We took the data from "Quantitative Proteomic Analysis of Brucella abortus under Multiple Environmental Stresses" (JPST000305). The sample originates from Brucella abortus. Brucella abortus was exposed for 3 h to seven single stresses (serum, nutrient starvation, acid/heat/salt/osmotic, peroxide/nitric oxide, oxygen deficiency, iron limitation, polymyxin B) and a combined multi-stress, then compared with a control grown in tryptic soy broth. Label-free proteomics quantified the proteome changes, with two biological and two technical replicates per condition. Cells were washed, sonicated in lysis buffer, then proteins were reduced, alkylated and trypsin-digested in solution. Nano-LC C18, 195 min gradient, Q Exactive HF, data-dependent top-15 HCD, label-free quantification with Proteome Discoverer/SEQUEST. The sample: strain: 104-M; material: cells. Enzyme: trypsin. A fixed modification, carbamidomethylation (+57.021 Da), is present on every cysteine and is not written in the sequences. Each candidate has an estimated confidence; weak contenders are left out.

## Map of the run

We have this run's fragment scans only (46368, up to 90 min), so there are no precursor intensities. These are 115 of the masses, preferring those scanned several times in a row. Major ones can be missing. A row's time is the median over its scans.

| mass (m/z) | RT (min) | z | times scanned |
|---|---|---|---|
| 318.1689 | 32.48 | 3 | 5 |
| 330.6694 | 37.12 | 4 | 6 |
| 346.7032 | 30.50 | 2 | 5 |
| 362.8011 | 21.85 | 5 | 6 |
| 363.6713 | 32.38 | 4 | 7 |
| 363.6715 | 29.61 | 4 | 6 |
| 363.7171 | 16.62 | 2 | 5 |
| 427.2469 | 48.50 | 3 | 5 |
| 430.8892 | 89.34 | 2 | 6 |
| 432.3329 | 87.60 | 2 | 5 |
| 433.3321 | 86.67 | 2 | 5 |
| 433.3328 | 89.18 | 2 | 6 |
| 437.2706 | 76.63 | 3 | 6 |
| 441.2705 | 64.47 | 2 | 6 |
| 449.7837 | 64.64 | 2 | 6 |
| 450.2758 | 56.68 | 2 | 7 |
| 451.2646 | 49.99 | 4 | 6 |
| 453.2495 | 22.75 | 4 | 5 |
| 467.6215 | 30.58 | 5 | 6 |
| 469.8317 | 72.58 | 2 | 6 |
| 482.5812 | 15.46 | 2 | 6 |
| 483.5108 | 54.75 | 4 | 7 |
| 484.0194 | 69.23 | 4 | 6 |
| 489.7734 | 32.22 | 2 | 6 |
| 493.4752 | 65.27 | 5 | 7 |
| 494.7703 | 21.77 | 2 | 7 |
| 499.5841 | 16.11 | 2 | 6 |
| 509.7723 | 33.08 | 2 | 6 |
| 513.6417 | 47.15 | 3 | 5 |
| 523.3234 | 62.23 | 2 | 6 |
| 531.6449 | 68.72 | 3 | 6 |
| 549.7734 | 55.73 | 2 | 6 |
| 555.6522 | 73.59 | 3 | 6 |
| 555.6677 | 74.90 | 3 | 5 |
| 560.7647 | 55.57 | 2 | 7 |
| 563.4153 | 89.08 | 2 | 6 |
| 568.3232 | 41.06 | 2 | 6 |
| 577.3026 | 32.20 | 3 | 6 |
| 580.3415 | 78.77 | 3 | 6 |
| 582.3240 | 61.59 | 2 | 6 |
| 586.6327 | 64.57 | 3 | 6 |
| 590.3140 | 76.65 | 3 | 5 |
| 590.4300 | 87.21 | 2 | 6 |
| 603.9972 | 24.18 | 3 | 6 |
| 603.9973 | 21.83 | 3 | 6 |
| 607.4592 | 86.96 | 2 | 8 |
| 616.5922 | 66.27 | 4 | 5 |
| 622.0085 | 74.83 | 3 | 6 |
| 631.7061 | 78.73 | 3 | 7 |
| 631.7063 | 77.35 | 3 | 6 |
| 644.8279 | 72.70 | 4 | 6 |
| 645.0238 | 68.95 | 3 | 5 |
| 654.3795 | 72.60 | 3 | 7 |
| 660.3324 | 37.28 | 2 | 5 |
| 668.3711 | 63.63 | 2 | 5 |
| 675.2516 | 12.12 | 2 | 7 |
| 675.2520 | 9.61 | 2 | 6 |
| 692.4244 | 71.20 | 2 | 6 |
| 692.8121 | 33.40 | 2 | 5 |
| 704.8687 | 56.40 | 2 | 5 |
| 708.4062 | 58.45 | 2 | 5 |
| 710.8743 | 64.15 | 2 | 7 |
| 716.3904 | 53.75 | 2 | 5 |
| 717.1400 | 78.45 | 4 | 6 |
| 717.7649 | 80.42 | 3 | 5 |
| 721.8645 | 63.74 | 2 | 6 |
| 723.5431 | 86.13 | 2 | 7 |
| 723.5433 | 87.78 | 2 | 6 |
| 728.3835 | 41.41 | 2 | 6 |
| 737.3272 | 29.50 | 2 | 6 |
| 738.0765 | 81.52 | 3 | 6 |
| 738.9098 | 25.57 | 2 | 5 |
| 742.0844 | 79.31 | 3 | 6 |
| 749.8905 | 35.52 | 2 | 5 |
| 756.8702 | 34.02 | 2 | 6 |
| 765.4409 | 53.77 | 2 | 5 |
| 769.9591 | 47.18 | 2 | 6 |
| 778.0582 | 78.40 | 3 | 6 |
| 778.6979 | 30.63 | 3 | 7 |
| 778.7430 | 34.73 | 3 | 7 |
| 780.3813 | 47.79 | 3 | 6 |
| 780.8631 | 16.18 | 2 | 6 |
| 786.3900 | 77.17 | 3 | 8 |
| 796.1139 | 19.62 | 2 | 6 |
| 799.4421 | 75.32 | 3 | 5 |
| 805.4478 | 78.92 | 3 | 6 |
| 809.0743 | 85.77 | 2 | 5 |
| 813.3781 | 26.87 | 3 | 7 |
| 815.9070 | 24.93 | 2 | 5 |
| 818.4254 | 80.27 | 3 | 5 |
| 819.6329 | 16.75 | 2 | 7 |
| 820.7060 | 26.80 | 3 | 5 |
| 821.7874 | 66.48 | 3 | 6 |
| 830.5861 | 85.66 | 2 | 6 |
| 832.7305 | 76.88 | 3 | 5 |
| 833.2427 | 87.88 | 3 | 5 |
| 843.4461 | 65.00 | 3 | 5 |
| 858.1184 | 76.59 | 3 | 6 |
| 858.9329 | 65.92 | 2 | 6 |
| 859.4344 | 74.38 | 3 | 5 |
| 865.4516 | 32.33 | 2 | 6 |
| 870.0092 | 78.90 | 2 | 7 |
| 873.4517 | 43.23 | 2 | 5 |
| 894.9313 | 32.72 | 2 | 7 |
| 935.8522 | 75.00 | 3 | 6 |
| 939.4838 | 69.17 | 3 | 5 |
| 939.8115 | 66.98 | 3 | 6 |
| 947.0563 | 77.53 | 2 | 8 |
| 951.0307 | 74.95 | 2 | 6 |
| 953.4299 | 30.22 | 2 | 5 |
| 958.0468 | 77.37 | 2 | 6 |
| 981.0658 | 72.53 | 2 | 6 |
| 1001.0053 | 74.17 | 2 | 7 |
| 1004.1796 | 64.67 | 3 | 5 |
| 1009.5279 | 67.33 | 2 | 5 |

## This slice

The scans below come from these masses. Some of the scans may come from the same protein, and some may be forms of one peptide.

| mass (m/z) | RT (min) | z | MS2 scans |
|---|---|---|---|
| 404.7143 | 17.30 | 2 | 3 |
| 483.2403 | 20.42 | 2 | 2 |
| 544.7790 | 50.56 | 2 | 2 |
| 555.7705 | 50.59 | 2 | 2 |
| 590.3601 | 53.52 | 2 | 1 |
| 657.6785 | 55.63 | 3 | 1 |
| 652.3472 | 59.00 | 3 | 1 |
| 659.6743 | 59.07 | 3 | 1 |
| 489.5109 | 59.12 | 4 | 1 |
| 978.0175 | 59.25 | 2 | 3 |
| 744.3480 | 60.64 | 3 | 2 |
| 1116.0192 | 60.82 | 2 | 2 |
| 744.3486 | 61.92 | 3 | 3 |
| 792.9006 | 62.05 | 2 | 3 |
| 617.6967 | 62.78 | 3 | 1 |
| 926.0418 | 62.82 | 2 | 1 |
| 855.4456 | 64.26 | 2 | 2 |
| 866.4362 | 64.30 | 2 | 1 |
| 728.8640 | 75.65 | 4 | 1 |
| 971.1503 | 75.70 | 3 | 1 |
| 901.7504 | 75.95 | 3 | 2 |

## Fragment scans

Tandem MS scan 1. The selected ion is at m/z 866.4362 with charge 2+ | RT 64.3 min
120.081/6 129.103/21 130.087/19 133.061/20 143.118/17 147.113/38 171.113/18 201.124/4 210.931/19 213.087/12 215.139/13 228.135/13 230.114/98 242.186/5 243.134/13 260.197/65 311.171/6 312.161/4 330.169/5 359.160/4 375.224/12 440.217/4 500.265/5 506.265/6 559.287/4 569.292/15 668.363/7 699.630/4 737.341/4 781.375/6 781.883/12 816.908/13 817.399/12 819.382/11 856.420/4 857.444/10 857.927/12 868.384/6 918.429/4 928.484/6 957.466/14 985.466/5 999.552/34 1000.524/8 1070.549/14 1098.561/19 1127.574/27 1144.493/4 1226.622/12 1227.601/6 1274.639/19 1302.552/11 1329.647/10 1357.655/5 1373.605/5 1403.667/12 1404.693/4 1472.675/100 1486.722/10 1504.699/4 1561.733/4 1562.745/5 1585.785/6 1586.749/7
Peak assignments: -
Call: not identified

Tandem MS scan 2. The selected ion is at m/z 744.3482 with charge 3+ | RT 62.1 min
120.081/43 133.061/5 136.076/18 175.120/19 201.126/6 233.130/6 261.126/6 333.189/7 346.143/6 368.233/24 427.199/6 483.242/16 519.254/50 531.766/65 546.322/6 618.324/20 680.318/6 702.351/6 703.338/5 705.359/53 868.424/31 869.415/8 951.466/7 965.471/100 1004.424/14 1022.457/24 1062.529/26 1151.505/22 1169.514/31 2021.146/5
Peak assignments: 120.081 imm F, 136.076 imm Y, 175.120 y1, 233.130 int(PY-CO), 261.126 int(PY), 333.189 y3, 346.143 b3-H2O, 483.242 y9²⁺, 519.254 y5, 531.766 y10²⁺, 618.324 y6, 705.359 y7, 868.424 y8, 965.471 y9, 1004.424 b8-H2O, 1022.457 b8, 1062.529 y10, 1151.505 b9-H2O, 1169.514 b9
Call: ESFMLHYNFPPYSVGETGR (near certain)
Source protein: Polyribonucleotide nucleotidyltransferase (pnp, Q57A96)

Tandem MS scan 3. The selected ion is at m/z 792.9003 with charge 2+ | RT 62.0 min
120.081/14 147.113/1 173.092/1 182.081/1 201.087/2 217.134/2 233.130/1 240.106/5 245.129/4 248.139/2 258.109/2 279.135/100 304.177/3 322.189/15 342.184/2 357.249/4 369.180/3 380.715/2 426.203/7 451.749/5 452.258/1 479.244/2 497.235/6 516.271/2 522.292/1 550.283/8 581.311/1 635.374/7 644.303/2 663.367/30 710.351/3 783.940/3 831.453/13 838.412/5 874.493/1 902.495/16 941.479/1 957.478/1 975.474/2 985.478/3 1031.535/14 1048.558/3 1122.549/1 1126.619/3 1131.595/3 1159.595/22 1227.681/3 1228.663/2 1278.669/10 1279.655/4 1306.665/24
Peak assignments: 120.081 imm F, 173.092 int(AE-CO), 182.081 y1, 201.087 int(AE), 217.134 int(FP-CO), 245.129 int(FP), 258.109 int(EQ), 279.135 y2, 304.177 b3-H2O, 322.189 b3, 342.184 int(PML), 369.180 int(PAAE), 380.715 b7²⁺, 426.203 y3, 451.749 b9²⁺, 479.244 int(IHPM), 497.235 int(PAAEQ), 516.271 b10²⁺, 550.283 b5, 581.311 int(PMLPAA), 635.374 a6, 644.303 int(PAAEQF), 663.367 b6, 831.453 b8, 874.493 a9, 902.495 b9, 1031.535 b10, 1131.595 a11, 1159.595 b11, 1278.669 a12, 1306.665 b12
Call: AIHPMLPAAEQFPY (near certain)
Source protein: Polyribonucleotide nucleotidyltransferase (pnp, Q57A96)

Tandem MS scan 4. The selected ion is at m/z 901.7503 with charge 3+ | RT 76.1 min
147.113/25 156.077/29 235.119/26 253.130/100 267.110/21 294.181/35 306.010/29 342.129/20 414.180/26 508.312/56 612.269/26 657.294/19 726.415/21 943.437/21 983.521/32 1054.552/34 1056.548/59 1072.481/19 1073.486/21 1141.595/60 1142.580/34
Peak assignments: 147.113 y1, 267.110 b2, 294.181 y2, 414.180 b3, 508.312 y4, 726.415 y6, 943.437 b8, 983.521 y8, 1054.552 y9, 1072.481 b9, 1073.486 b9 13C, 1141.595 y10
Call: EHFFPEGVEETEMSAEQFATIFK (near certain)
Source protein: Polyribonucleotide nucleotidyltransferase (pnp, Q57A96)

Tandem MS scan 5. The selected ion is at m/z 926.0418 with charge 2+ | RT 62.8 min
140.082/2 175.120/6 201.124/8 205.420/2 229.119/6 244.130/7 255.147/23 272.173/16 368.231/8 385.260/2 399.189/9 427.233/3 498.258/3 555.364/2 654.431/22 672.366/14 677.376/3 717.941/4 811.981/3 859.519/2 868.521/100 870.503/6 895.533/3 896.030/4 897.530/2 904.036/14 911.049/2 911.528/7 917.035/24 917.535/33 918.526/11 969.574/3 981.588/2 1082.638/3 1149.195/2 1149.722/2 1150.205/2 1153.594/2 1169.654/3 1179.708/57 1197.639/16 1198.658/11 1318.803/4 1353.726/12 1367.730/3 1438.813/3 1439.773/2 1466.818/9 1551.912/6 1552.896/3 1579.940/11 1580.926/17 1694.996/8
Peak assignments: 175.120 y1, 201.124 a2, 229.119 b2, 255.147 y2-NH3, 272.173 y2, 368.231 y3-NH3, 385.260 y3, 399.189 b4-H2O, 498.258 b5-H2O, 555.364 y5, 654.431 y6, 672.366 b6, 677.376 b13²⁺, 717.941 y13²⁺, 811.981 y15²⁺, 859.519 y16-H2O²⁺, 868.521 y16²⁺, 870.503 y8, 917.035 parent-H2O²⁺, 917.535 parent-NH3²⁺, 969.574 y9, 981.588 b9, 1082.638 y10, 1169.654 a11, 1179.708 y11, 1197.639 b11, 1318.803 y12-NH3, 1353.726 b13, 1466.818 b14
Call: DLSTVRPIVSEVGILPR (near certain)
Source protein: Polyribonucleotide nucleotidyltransferase (pnp, Q57A96)

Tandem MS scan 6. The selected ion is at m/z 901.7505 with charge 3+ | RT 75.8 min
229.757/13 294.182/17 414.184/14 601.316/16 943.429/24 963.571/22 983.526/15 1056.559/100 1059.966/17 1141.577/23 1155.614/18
Same precursor as scan 4 and at about the same time. The peaks in common include scan 4's b3, b8, y2, y8 and y10.
Peak assignments: 294.182 y2, 414.184 b3, 943.429 b8, 983.526 y8, 1141.577 y10
Call: EHFFPEGVEETEMSAEQFATIFK (toss-up)
Source protein: Polyribonucleotide nucleotidyltransferase (pnp, Q57A96), if the peptide is right

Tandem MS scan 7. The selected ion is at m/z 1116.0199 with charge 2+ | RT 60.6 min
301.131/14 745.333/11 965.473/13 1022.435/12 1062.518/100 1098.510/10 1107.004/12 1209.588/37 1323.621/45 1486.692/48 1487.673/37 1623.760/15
Same neutral mass as scan 2, in a different charge state, but 2 min earlier. Recurring here: scan 2's b8, y9 and y10.
Peak assignments: 301.131 int(HY), 745.333 b6, 965.473 y9, 1022.435 b8, 1062.518 y10, 1107.004 parent-H2O²⁺, 1209.588 y11, 1323.621 y12, 1486.692 y13, 1623.760 y14
Call: ESFMLHYNFPPYSVGETGR (very likely)
Source protein: Polyribonucleotide nucleotidyltransferase (pnp, Q57A96)

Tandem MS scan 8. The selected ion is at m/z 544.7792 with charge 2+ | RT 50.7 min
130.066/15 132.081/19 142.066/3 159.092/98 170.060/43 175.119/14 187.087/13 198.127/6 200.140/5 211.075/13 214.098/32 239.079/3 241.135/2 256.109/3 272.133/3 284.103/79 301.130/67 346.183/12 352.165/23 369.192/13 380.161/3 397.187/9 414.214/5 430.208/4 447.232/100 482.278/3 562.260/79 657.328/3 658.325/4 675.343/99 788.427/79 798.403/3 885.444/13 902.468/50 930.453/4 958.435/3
Peak assignments: 159.092 imm W, 175.119 y1, 272.133 y2-NH3, 284.103 b2-NH3, 301.130 b2, 346.183 y3, 397.187 b3-NH3, 414.214 b3, 430.208 y4-NH3, 447.232 y4, 562.260 y5, 657.328 y6-H2O, 675.343 y6, 788.427 y7, 885.444 y8-NH3, 902.468 y8
Call: WNILDTGNR (near certain)
Source protein: Polyribonucleotide nucleotidyltransferase (pnp, Q57A96)

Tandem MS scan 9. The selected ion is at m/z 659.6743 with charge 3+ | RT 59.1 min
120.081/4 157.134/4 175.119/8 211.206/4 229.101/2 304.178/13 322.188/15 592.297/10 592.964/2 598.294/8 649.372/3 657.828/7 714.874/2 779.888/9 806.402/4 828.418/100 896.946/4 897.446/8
Peak assignments: 120.081 imm F, 157.134 a2, 175.119 y1, 229.101 int(PM), 304.178 b3-H2O, 322.188 b3, 649.372 y5, 657.828 y11²⁺, 779.888 y13²⁺, 828.418 y14²⁺, 896.946 y15²⁺, 897.446 y15²⁺ 13C
Call: AIHPMLPAAEQFPYTIR plus a sodium ion in place of a proton (+21.982 Da), site not determined (toss-up)
Source protein: Polyribonucleotide nucleotidyltransferase (pnp, Q57A96), if the peptide is right

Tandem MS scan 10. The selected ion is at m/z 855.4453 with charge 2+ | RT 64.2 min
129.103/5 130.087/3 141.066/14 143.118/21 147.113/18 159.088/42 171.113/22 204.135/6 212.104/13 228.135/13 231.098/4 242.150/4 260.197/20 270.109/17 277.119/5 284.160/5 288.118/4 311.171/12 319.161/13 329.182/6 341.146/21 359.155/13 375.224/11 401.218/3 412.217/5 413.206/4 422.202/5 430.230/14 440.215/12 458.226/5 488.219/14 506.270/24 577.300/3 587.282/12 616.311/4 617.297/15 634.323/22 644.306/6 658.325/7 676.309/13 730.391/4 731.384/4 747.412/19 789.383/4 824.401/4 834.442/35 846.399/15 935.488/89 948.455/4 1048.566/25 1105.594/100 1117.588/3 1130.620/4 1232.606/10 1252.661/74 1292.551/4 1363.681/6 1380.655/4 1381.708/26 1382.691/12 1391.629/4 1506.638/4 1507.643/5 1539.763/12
Peak assignments: 129.103 y1-H2O, 130.087 y1-NH3, 143.118 a2, 147.113 y1, 171.113 b2, 228.135 b3, 231.098 int(TE), 242.150 int(LQ), 260.197 y2, 270.109 int(GTE-H2O), 277.119 int(EF), 288.118 int(GTE), 311.171 b4-H2O, 329.182 b4, 359.155 int(AGTE), 375.224 y3, 430.230 a5, 440.215 b5-H2O, 458.226 b5, 488.219 int(LQMD), 506.270 y4, 587.282 b6-H2O, 616.311 y5-H2O, 617.297 y5-NH3, 634.323 y5, 644.306 b7-H2O, 747.412 y6, 834.442 y7, 935.488 y8, 1048.566 y9, 1105.594 y10, 1252.661 y11, 1363.681 y12-H2O, 1381.708 y12, 1539.763 y14
Call: VAGTEFGITSLQMDIK (near certain)
Source protein: Polyribonucleotide nucleotidyltransferase (pnp, Q57A96)

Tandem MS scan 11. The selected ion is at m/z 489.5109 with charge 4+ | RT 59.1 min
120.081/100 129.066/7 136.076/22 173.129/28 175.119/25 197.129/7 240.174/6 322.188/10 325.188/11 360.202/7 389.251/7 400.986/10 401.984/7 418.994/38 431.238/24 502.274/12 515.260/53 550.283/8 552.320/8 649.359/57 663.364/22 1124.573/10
Compared with scan 3, the neutral mass is about 370.23 Da heavier. Recurring here: that scan's b3, b5 and b6. Shifted by that mass: that scan's y1 to 552.320 (y4 here), y2 to 649.359 (y5 here).
Peak assignments: 120.081 imm F, 136.076 imm Y, 175.119 y1, 322.188 b3, 325.188 y5²⁺, 389.251 y3, 550.283 b5, 552.320 y4, 649.359 y5, 663.364 b6, 1124.573 y9
Call: AIHPMLPAAEQFPYTIR (near certain)
Source protein: Polyribonucleotide nucleotidyltransferase (pnp, Q57A96)

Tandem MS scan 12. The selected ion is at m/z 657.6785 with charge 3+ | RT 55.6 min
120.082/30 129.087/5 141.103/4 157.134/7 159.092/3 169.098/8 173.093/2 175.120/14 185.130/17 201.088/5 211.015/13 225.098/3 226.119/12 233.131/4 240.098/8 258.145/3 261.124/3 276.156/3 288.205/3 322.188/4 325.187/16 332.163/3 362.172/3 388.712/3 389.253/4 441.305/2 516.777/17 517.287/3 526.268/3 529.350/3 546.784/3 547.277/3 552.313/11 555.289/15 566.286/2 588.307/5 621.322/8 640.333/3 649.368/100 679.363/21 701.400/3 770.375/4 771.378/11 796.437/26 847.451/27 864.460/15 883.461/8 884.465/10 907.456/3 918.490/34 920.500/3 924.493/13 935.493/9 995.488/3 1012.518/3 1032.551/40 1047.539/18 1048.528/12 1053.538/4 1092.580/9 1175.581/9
Against scan 11, the neutral mass is about 16.00 Da heavier. Recurring here: that scan's b3, y1, y3, y4, y5 and y5²⁺. Shifted by that mass: scan 11's b5 to 566.286, b6 to 679.363.
Peak assignments: 120.082 imm F, 141.103 int(PA-CO), 157.134 a2, 169.098 int(PA), 173.093 int(AE-CO), 175.120 y1, 185.130 b2, 201.088 int(AE), 233.131 int(PY-CO), 261.124 int(PY), 288.205 y2, 322.188 b3, 325.187 y5²⁺, 362.172 int(PYT), 388.712 b7²⁺, 389.253 y3, 526.268 int(PM[+15.9949]LPA), 552.313 y4, 566.286 b5, 588.307 b11²⁺, 649.368 y5, 679.363 b6, 796.437 y6, 847.451 b8, 918.490 b9, 924.493 y7, 1047.539 b10, 1053.538 y8, 1175.581 b11
Call: AIHPM[+15.9949]LPAAEQFPYTIR (near certain)
Source protein: Polyribonucleotide nucleotidyltransferase (pnp, Q57A96)

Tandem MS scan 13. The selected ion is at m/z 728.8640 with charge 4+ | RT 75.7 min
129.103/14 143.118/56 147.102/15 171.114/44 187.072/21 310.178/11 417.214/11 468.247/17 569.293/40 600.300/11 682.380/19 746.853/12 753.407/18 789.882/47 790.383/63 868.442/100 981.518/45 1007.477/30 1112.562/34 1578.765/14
Peak assignments: 129.103 y1-H2O, 143.118 int(VA-CO), 171.114 int(VA), 187.072 b2, 310.178 y2, 468.247 y4, 569.293 y5, 600.300 b6, 682.380 y6, 753.407 y7, 868.442 y8, 981.518 y9, 1112.562 y10
Call: GETQAIVVATLGTGEDEQMIDALTGTYK isolated at M+1 (very likely)
Source protein: Polyribonucleotide nucleotidyltransferase (pnp, Q57A96)

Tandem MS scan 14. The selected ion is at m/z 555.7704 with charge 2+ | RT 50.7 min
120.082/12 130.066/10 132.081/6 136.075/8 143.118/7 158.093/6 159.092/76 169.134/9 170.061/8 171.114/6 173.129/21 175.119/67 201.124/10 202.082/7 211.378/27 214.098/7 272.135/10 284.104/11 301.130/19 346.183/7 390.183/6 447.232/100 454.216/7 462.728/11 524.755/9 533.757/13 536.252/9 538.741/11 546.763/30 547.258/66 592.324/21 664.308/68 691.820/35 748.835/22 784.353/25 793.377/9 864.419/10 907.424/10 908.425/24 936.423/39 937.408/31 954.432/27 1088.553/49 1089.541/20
Compared with scan 8, this peptide measures about 21.98 Da heavier. The peaks in common include that scan's b2, y1, y3 and y4.
Peak assignments: 158.093 y1-NH3, 159.092 imm W, 175.119 y1, 272.135 y2-NH3, 284.104 b2-NH3, 301.130 b2, 346.183 y3, 447.232 y4, 454.216 y8-NH3²⁺, 462.728 y8²⁺, 546.763 parent-H2O²⁺, 547.258 parent-NH3²⁺, 664.308 b5, 793.377 y7-NH3, 907.424 y8-NH3, 908.425 a8, 936.423 b8
Call: WNILDTGNR with a sodium ion in place of a proton (+21.982 Da) (unlocalised) (very likely)
Source protein: Polyribonucleotide nucleotidyltransferase (pnp, Q57A96)

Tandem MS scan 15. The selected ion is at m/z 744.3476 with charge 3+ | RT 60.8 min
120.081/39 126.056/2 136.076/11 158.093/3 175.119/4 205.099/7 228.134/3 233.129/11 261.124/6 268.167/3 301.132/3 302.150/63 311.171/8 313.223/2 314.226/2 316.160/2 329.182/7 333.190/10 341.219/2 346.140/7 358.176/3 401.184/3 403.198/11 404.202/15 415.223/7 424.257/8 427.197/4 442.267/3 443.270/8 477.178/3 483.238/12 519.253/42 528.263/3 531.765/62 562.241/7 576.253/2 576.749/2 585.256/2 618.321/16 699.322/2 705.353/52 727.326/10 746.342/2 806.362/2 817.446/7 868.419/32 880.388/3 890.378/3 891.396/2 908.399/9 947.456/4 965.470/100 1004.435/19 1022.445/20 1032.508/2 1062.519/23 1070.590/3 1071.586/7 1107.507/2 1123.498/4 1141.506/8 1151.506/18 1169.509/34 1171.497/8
Same precursor as scan 2. Recurring here: scan 2's y5, y6, y7, y8, y9, y9²⁺, y10 and y10²⁺.
Peak assignments: 120.081 imm F, 136.076 imm Y, 158.093 y1-NH3, 175.119 y1, 233.129 int(PY-CO), 261.124 int(PY), 301.132 int(HY), 316.160 y3-NH3, 333.190 y3, 346.140 b3-H2O, 358.176 int(PPY), 477.178 b4-H2O, 483.238 y9²⁺, 519.253 y5, 531.765 y10²⁺, 562.241 int(HYNF), 576.253 b9-H2O²⁺, 576.749 b9-NH3²⁺, 585.256 b9²⁺, 618.321 y6, 705.353 y7, 727.326 b6-H2O, 868.419 y8, 908.399 b7, 947.456 y9-H2O, 965.470 y9, 1004.435 b8-H2O, 1022.445 b8, 1062.519 y10, 1151.506 b9-H2O, 1169.509 b9
Call: ESFMLHYNFPPYSVGETGR (near certain)
Source protein: Polyribonucleotide nucleotidyltransferase (pnp, Q57A96)

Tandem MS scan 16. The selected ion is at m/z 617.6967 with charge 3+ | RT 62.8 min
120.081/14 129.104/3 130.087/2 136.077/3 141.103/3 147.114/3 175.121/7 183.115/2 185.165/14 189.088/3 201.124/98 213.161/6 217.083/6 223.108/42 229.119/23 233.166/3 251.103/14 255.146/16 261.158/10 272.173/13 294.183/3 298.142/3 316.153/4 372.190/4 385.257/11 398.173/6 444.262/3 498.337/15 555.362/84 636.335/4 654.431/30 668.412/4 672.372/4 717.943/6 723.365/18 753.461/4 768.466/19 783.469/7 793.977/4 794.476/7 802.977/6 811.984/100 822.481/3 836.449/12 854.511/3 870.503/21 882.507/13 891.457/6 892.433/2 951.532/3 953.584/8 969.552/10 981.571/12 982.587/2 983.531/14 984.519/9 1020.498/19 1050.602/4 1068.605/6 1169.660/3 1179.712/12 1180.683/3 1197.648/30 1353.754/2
Same neutral mass as scan 5, in a different charge state and at about the same time. The peaks in common include that scan's y2, y3, y5, y6, y8, y11, y13²⁺ and y15²⁺.
Peak assignments: 175.121 y1, 185.165 int(IV-CO), 189.088 int(ST), 201.124 a2, 213.161 int(IV), 217.083 int(SE), 229.119 b2, 255.146 y2-NH3, 272.173 y2, 298.142 b3-H2O, 316.153 b3, 385.257 y3, 498.337 y4, 555.362 y5, 654.431 y6, 668.412 y12²⁺, 672.372 b6, 717.943 y13²⁺, 768.466 y14²⁺, 783.469 y7, 802.977 y15-H2O²⁺, 811.984 y15²⁺, 854.511 a8, 870.503 y8, 882.507 b8, 953.584 a9, 981.571 b9, 1050.602 b10-H2O, 1068.605 b10, 1169.660 a11, 1179.712 y11, 1197.648 b11, 1353.754 b13
Call: DLSTVRPIVSEVGILPR (near certain)
Source protein: Polyribonucleotide nucleotidyltransferase (pnp, Q57A96)

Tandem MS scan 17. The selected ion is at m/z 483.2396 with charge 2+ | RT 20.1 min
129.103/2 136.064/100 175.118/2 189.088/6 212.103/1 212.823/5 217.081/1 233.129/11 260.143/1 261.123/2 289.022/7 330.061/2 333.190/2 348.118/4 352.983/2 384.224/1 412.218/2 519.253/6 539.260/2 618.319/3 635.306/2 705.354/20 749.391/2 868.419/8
Against scan 15, this peptide measures about 1265.56 Da lighter. The peaks in common include that scan's y1, y3, y5, y6, y7 and y8.
Peak assignments: 175.118 y1, 233.129 a2, 261.123 b2, 333.190 y3, 519.253 y5, 618.319 y6, 705.354 y7, 868.419 y8
Call: PYSVGETGR (near certain)
Source protein: Polyribonucleotide nucleotidyltransferase (pnp, Q57A96)

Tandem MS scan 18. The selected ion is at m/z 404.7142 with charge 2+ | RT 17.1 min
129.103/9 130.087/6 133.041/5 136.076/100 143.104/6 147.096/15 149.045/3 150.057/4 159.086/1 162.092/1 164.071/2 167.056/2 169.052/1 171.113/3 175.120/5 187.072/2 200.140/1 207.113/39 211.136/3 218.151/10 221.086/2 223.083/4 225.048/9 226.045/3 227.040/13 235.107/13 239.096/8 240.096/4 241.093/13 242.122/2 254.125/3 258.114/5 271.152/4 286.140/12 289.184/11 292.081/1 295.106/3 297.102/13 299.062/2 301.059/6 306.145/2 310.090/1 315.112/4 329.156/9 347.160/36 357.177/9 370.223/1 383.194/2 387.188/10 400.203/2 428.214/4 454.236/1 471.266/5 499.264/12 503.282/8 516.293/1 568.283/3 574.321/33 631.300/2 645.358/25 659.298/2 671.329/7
Peak assignments: 129.103 y1-H2O, 130.087 y1-NH3, 136.076 imm Y, 171.113 int(AV), 187.072 int(DA), 200.140 y2-H2O, 207.113 a2, 218.151 y2, 235.107 b2, 286.140 int(AVD), 289.184 y3, 306.145 b3, 357.177 int(AAVD), 387.188 y4-NH3, 503.282 y5, 574.321 y6, 645.358 y7
Call: YAAVDAAK (near certain)
Source protein: Polyribonucleotide nucleotidyltransferase (pnp, Q57A96)

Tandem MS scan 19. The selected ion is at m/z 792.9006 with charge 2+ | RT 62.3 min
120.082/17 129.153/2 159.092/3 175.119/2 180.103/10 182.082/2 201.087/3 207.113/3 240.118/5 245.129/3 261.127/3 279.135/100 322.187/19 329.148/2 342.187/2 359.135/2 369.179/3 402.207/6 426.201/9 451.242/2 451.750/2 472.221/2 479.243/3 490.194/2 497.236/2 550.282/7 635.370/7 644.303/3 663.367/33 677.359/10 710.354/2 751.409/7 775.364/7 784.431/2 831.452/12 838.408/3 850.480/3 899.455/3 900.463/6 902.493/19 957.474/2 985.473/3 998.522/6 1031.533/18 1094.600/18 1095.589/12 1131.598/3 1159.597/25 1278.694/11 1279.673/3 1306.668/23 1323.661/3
The same precursor as scan 3 and at about the same time. Recurring here: that scan's b9, b9²⁺, b10, b11, b12, y1, y2 and y3.
Peak assignments: 120.082 imm F, 182.082 y1, 201.087 int(AE), 245.129 int(FP), 279.135 y2, 322.187 b3, 329.148 int(AEQ), 342.187 int(PML), 369.179 int(PAAE), 426.201 y3, 451.750 b9²⁺, 479.243 int(IHPM), 497.236 int(PAAEQ), 550.282 b5, 635.370 a6, 644.303 int(PAAEQF), 663.367 b6, 831.452 b8, 902.493 b9, 1031.533 b10, 1131.598 a11, 1159.597 b11, 1306.668 b12
Call: AIHPMLPAAEQFPY (near certain)
Source protein: Polyribonucleotide nucleotidyltransferase (pnp, Q57A96)

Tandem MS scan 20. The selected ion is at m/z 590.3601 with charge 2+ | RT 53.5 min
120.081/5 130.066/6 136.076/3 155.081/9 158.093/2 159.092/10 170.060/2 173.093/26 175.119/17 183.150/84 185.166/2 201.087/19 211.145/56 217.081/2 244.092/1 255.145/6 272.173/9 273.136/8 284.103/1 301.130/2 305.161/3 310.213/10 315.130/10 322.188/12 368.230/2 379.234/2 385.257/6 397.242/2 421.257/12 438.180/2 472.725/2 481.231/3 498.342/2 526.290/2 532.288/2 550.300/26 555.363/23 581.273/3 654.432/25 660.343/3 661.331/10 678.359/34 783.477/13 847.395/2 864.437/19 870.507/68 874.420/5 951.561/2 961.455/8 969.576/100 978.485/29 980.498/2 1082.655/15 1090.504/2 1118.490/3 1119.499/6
Compared with scan 16, this peptide measures about 671.36 Da lighter. Shared peaks include that scan's y1, y2, y3, y4, y5, y6, y7 and y8. Moved by the same mass: scan 16's b8 to 211.145 (b2 here), b9 to 310.213 (b3 here), b10 to 397.242 (b4 here), b11 to 526.290 (b5 here).
Peak assignments: 158.093 y1-NH3, 175.119 y1, 183.150 a2, 211.145 b2, 217.081 int(SE), 255.145 y2-NH3, 272.173 y2, 310.213 b3, 368.230 y3-NH3, 379.234 b4-H2O, 385.257 y3, 397.242 b4, 498.342 y4, 526.290 b5, 555.363 y5, 654.432 y6, 783.477 y7, 870.507 y8, 951.561 y9-H2O, 969.576 y9, 1082.655 y10
Call: PIVSEVGILPR (near certain)
Source protein: Polyribonucleotide nucleotidyltransferase (pnp, Q57A96)

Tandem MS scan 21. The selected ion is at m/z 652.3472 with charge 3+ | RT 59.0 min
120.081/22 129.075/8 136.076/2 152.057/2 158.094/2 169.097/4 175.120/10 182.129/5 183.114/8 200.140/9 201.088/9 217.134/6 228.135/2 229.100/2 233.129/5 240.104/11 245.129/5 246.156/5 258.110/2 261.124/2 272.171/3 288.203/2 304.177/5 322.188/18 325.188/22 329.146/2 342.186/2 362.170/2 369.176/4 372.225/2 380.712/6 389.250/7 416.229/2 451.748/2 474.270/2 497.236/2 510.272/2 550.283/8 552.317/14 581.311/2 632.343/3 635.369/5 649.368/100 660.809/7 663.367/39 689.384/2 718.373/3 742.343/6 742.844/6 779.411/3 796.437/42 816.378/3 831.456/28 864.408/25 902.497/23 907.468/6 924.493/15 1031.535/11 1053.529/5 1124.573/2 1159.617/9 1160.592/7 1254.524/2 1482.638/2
The same neutral mass as scan 11, at another charge and at about the same time. The peaks in common include that scan's b5, b6, y1, y3, y4, y5, y5²⁺ and y9.
Peak assignments: 120.081 imm F, 136.076 imm Y, 158.094 y1-NH3, 169.097 int(PA), 175.120 y1, 201.088 int(AE), 217.134 int(FP-CO), 229.100 int(PM), 233.129 int(PY-CO), 245.129 int(FP), 258.110 int(EQ), 261.124 int(PY), 288.203 y2, 304.177 b3-H2O, 322.188 b3, 325.188 y5²⁺, 329.146 int(AEQ), 342.186 int(PML), 362.170 int(PYT), 369.176 int(PAAE), 372.225 y3-NH3, 380.712 b7²⁺, 389.250 y3, 416.229 b8²⁺, 451.748 b9²⁺, 497.236 int(PAAEQ), 510.272 int(PMLPA), 550.283 b5, 552.317 y4, 581.311 int(PMLPAA), 632.343 y5-NH3, 635.369 a6, 649.368 y5, 663.367 b6, 779.411 y6-NH3, 796.437 y6, 831.456 b8, 902.497 b9, 907.468 y7-NH3, 924.493 y7, 1031.535 b10, 1053.529 y8, 1124.573 y9
Call: AIHPMLPAAEQFPYTIR (near certain)
Source protein: Polyribonucleotide nucleotidyltransferase (pnp, Q57A96)

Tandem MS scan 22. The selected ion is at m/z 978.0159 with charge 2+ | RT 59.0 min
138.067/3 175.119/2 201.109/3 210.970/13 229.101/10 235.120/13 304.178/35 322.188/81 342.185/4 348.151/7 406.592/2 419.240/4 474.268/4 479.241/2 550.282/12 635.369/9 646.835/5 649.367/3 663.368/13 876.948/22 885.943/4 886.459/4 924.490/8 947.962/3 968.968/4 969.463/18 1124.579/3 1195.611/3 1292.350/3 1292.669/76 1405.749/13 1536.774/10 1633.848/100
Same neutral mass as scan 21, at another charge and at about the same time. The peaks in common include that scan's b3, b5, b6, y1, y5, y7 and y9.
Peak assignments: 175.119 y1, 229.101 int(PM), 235.120 int(HP), 304.178 b3-H2O, 322.188 b3, 342.185 int(PML), 419.240 b4, 479.241 int(IHPM), 550.282 b5, 635.369 a6, 646.835 y11²⁺, 649.367 y5, 663.368 b6, 876.948 y15-H2O²⁺, 885.943 y15²⁺, 924.490 y7, 1124.579 y9, 1195.611 y10, 1292.669 y11, 1405.749 y12, 1536.774 y13, 1633.848 y14
Call: AIHPMLPAAEQFPYTIR (near certain)
Source protein: Polyribonucleotide nucleotidyltransferase (pnp, Q57A96)

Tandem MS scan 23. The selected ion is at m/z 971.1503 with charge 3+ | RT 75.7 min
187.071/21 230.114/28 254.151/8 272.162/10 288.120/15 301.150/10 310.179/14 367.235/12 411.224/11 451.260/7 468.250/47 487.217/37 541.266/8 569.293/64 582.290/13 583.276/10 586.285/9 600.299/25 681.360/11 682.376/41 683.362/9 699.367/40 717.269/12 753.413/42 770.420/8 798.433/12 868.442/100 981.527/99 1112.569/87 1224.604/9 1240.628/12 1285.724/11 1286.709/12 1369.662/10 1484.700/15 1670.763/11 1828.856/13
Peak assignments: 187.071 b2, 230.114 int(TQ), 254.151 int(VAT-H2O), 272.162 int(VAT), 288.120 b3, 301.150 int(TQA), 310.179 y2, 411.224 y3, 468.250 y4, 487.217 b5, 569.293 y5, 582.290 b6-H2O, 583.276 b6-NH3, 600.299 b6, 681.360 b7-H2O, 682.376 y6, 699.367 b7, 753.413 y7, 798.433 b8, 868.442 y8, 981.527 y9, 1112.569 y10, 1240.628 y11, 1369.662 y12, 1484.700 y13, 1670.763 y15
Call: GETQAIVVATLGTGEDEQMIDALTGTYK (near certain)
Source protein: Polyribonucleotide nucleotidyltransferase (pnp, Q57A96)

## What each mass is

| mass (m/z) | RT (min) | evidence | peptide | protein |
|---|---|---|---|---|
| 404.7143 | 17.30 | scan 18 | YAAVDAAK | pnp |
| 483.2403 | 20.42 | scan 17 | PYSVGETGR | pnp |
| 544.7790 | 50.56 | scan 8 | WNILDTGNR | pnp |
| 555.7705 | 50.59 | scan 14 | WNILDTGNR and a sodium ion in place of a proton (+21.982 Da), position not fixed by the fragments | pnp |
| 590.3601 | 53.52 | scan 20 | PIVSEVGILPR | pnp |
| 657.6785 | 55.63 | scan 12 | AIHPM[+15.9949]LPAAEQFPYTIR | pnp |
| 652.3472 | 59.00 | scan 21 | AIHPMLPAAEQFPYTIR | pnp |
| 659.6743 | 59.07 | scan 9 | AIHPMLPAAEQFPYTIR plus a sodium ion in place of a proton (+21.982 Da), site not determined (only a guess) | pnp, if the peptide is right |
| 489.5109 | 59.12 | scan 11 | AIHPMLPAAEQFPYTIR | pnp |
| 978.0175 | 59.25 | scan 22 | AIHPMLPAAEQFPYTIR | pnp |
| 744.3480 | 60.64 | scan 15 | ESFMLHYNFPPYSVGETGR | pnp |
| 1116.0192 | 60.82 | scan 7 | ESFMLHYNFPPYSVGETGR | pnp |
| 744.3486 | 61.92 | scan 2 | ESFMLHYNFPPYSVGETGR | pnp |
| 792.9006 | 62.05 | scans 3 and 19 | AIHPMLPAAEQFPY | pnp |
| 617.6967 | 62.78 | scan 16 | DLSTVRPIVSEVGILPR | pnp |
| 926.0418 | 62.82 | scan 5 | DLSTVRPIVSEVGILPR | pnp |
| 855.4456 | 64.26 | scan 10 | VAGTEFGITSLQMDIK | pnp |
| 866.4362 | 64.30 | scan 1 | no label | - |
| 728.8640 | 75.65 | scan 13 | GETQAIVVATLGTGEDEQMIDALTGTYK isolated at M+1 | pnp |
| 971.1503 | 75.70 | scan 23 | GETQAIVVATLGTGEDEQMIDALTGTYK | pnp |
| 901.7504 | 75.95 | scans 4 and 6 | EHFFPEGVEETEMSAEQFATIFK | pnp |

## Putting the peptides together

- Scans 2, 3, 4, 5, 7, 8, 10, 11, 12, 13, 14, 15, 16, 17, 18, 19, 20, 21, 22 and 23: 11 peptides of Polyribonucleotide nucleotidyltransferase (pnp, Q57A96). These scans cover residues 266-273, 278-300, 309-317, 322-338, 348-394, 412-428 and 497-512 of its 714 residues. Scans 6 and 9 may belong here too.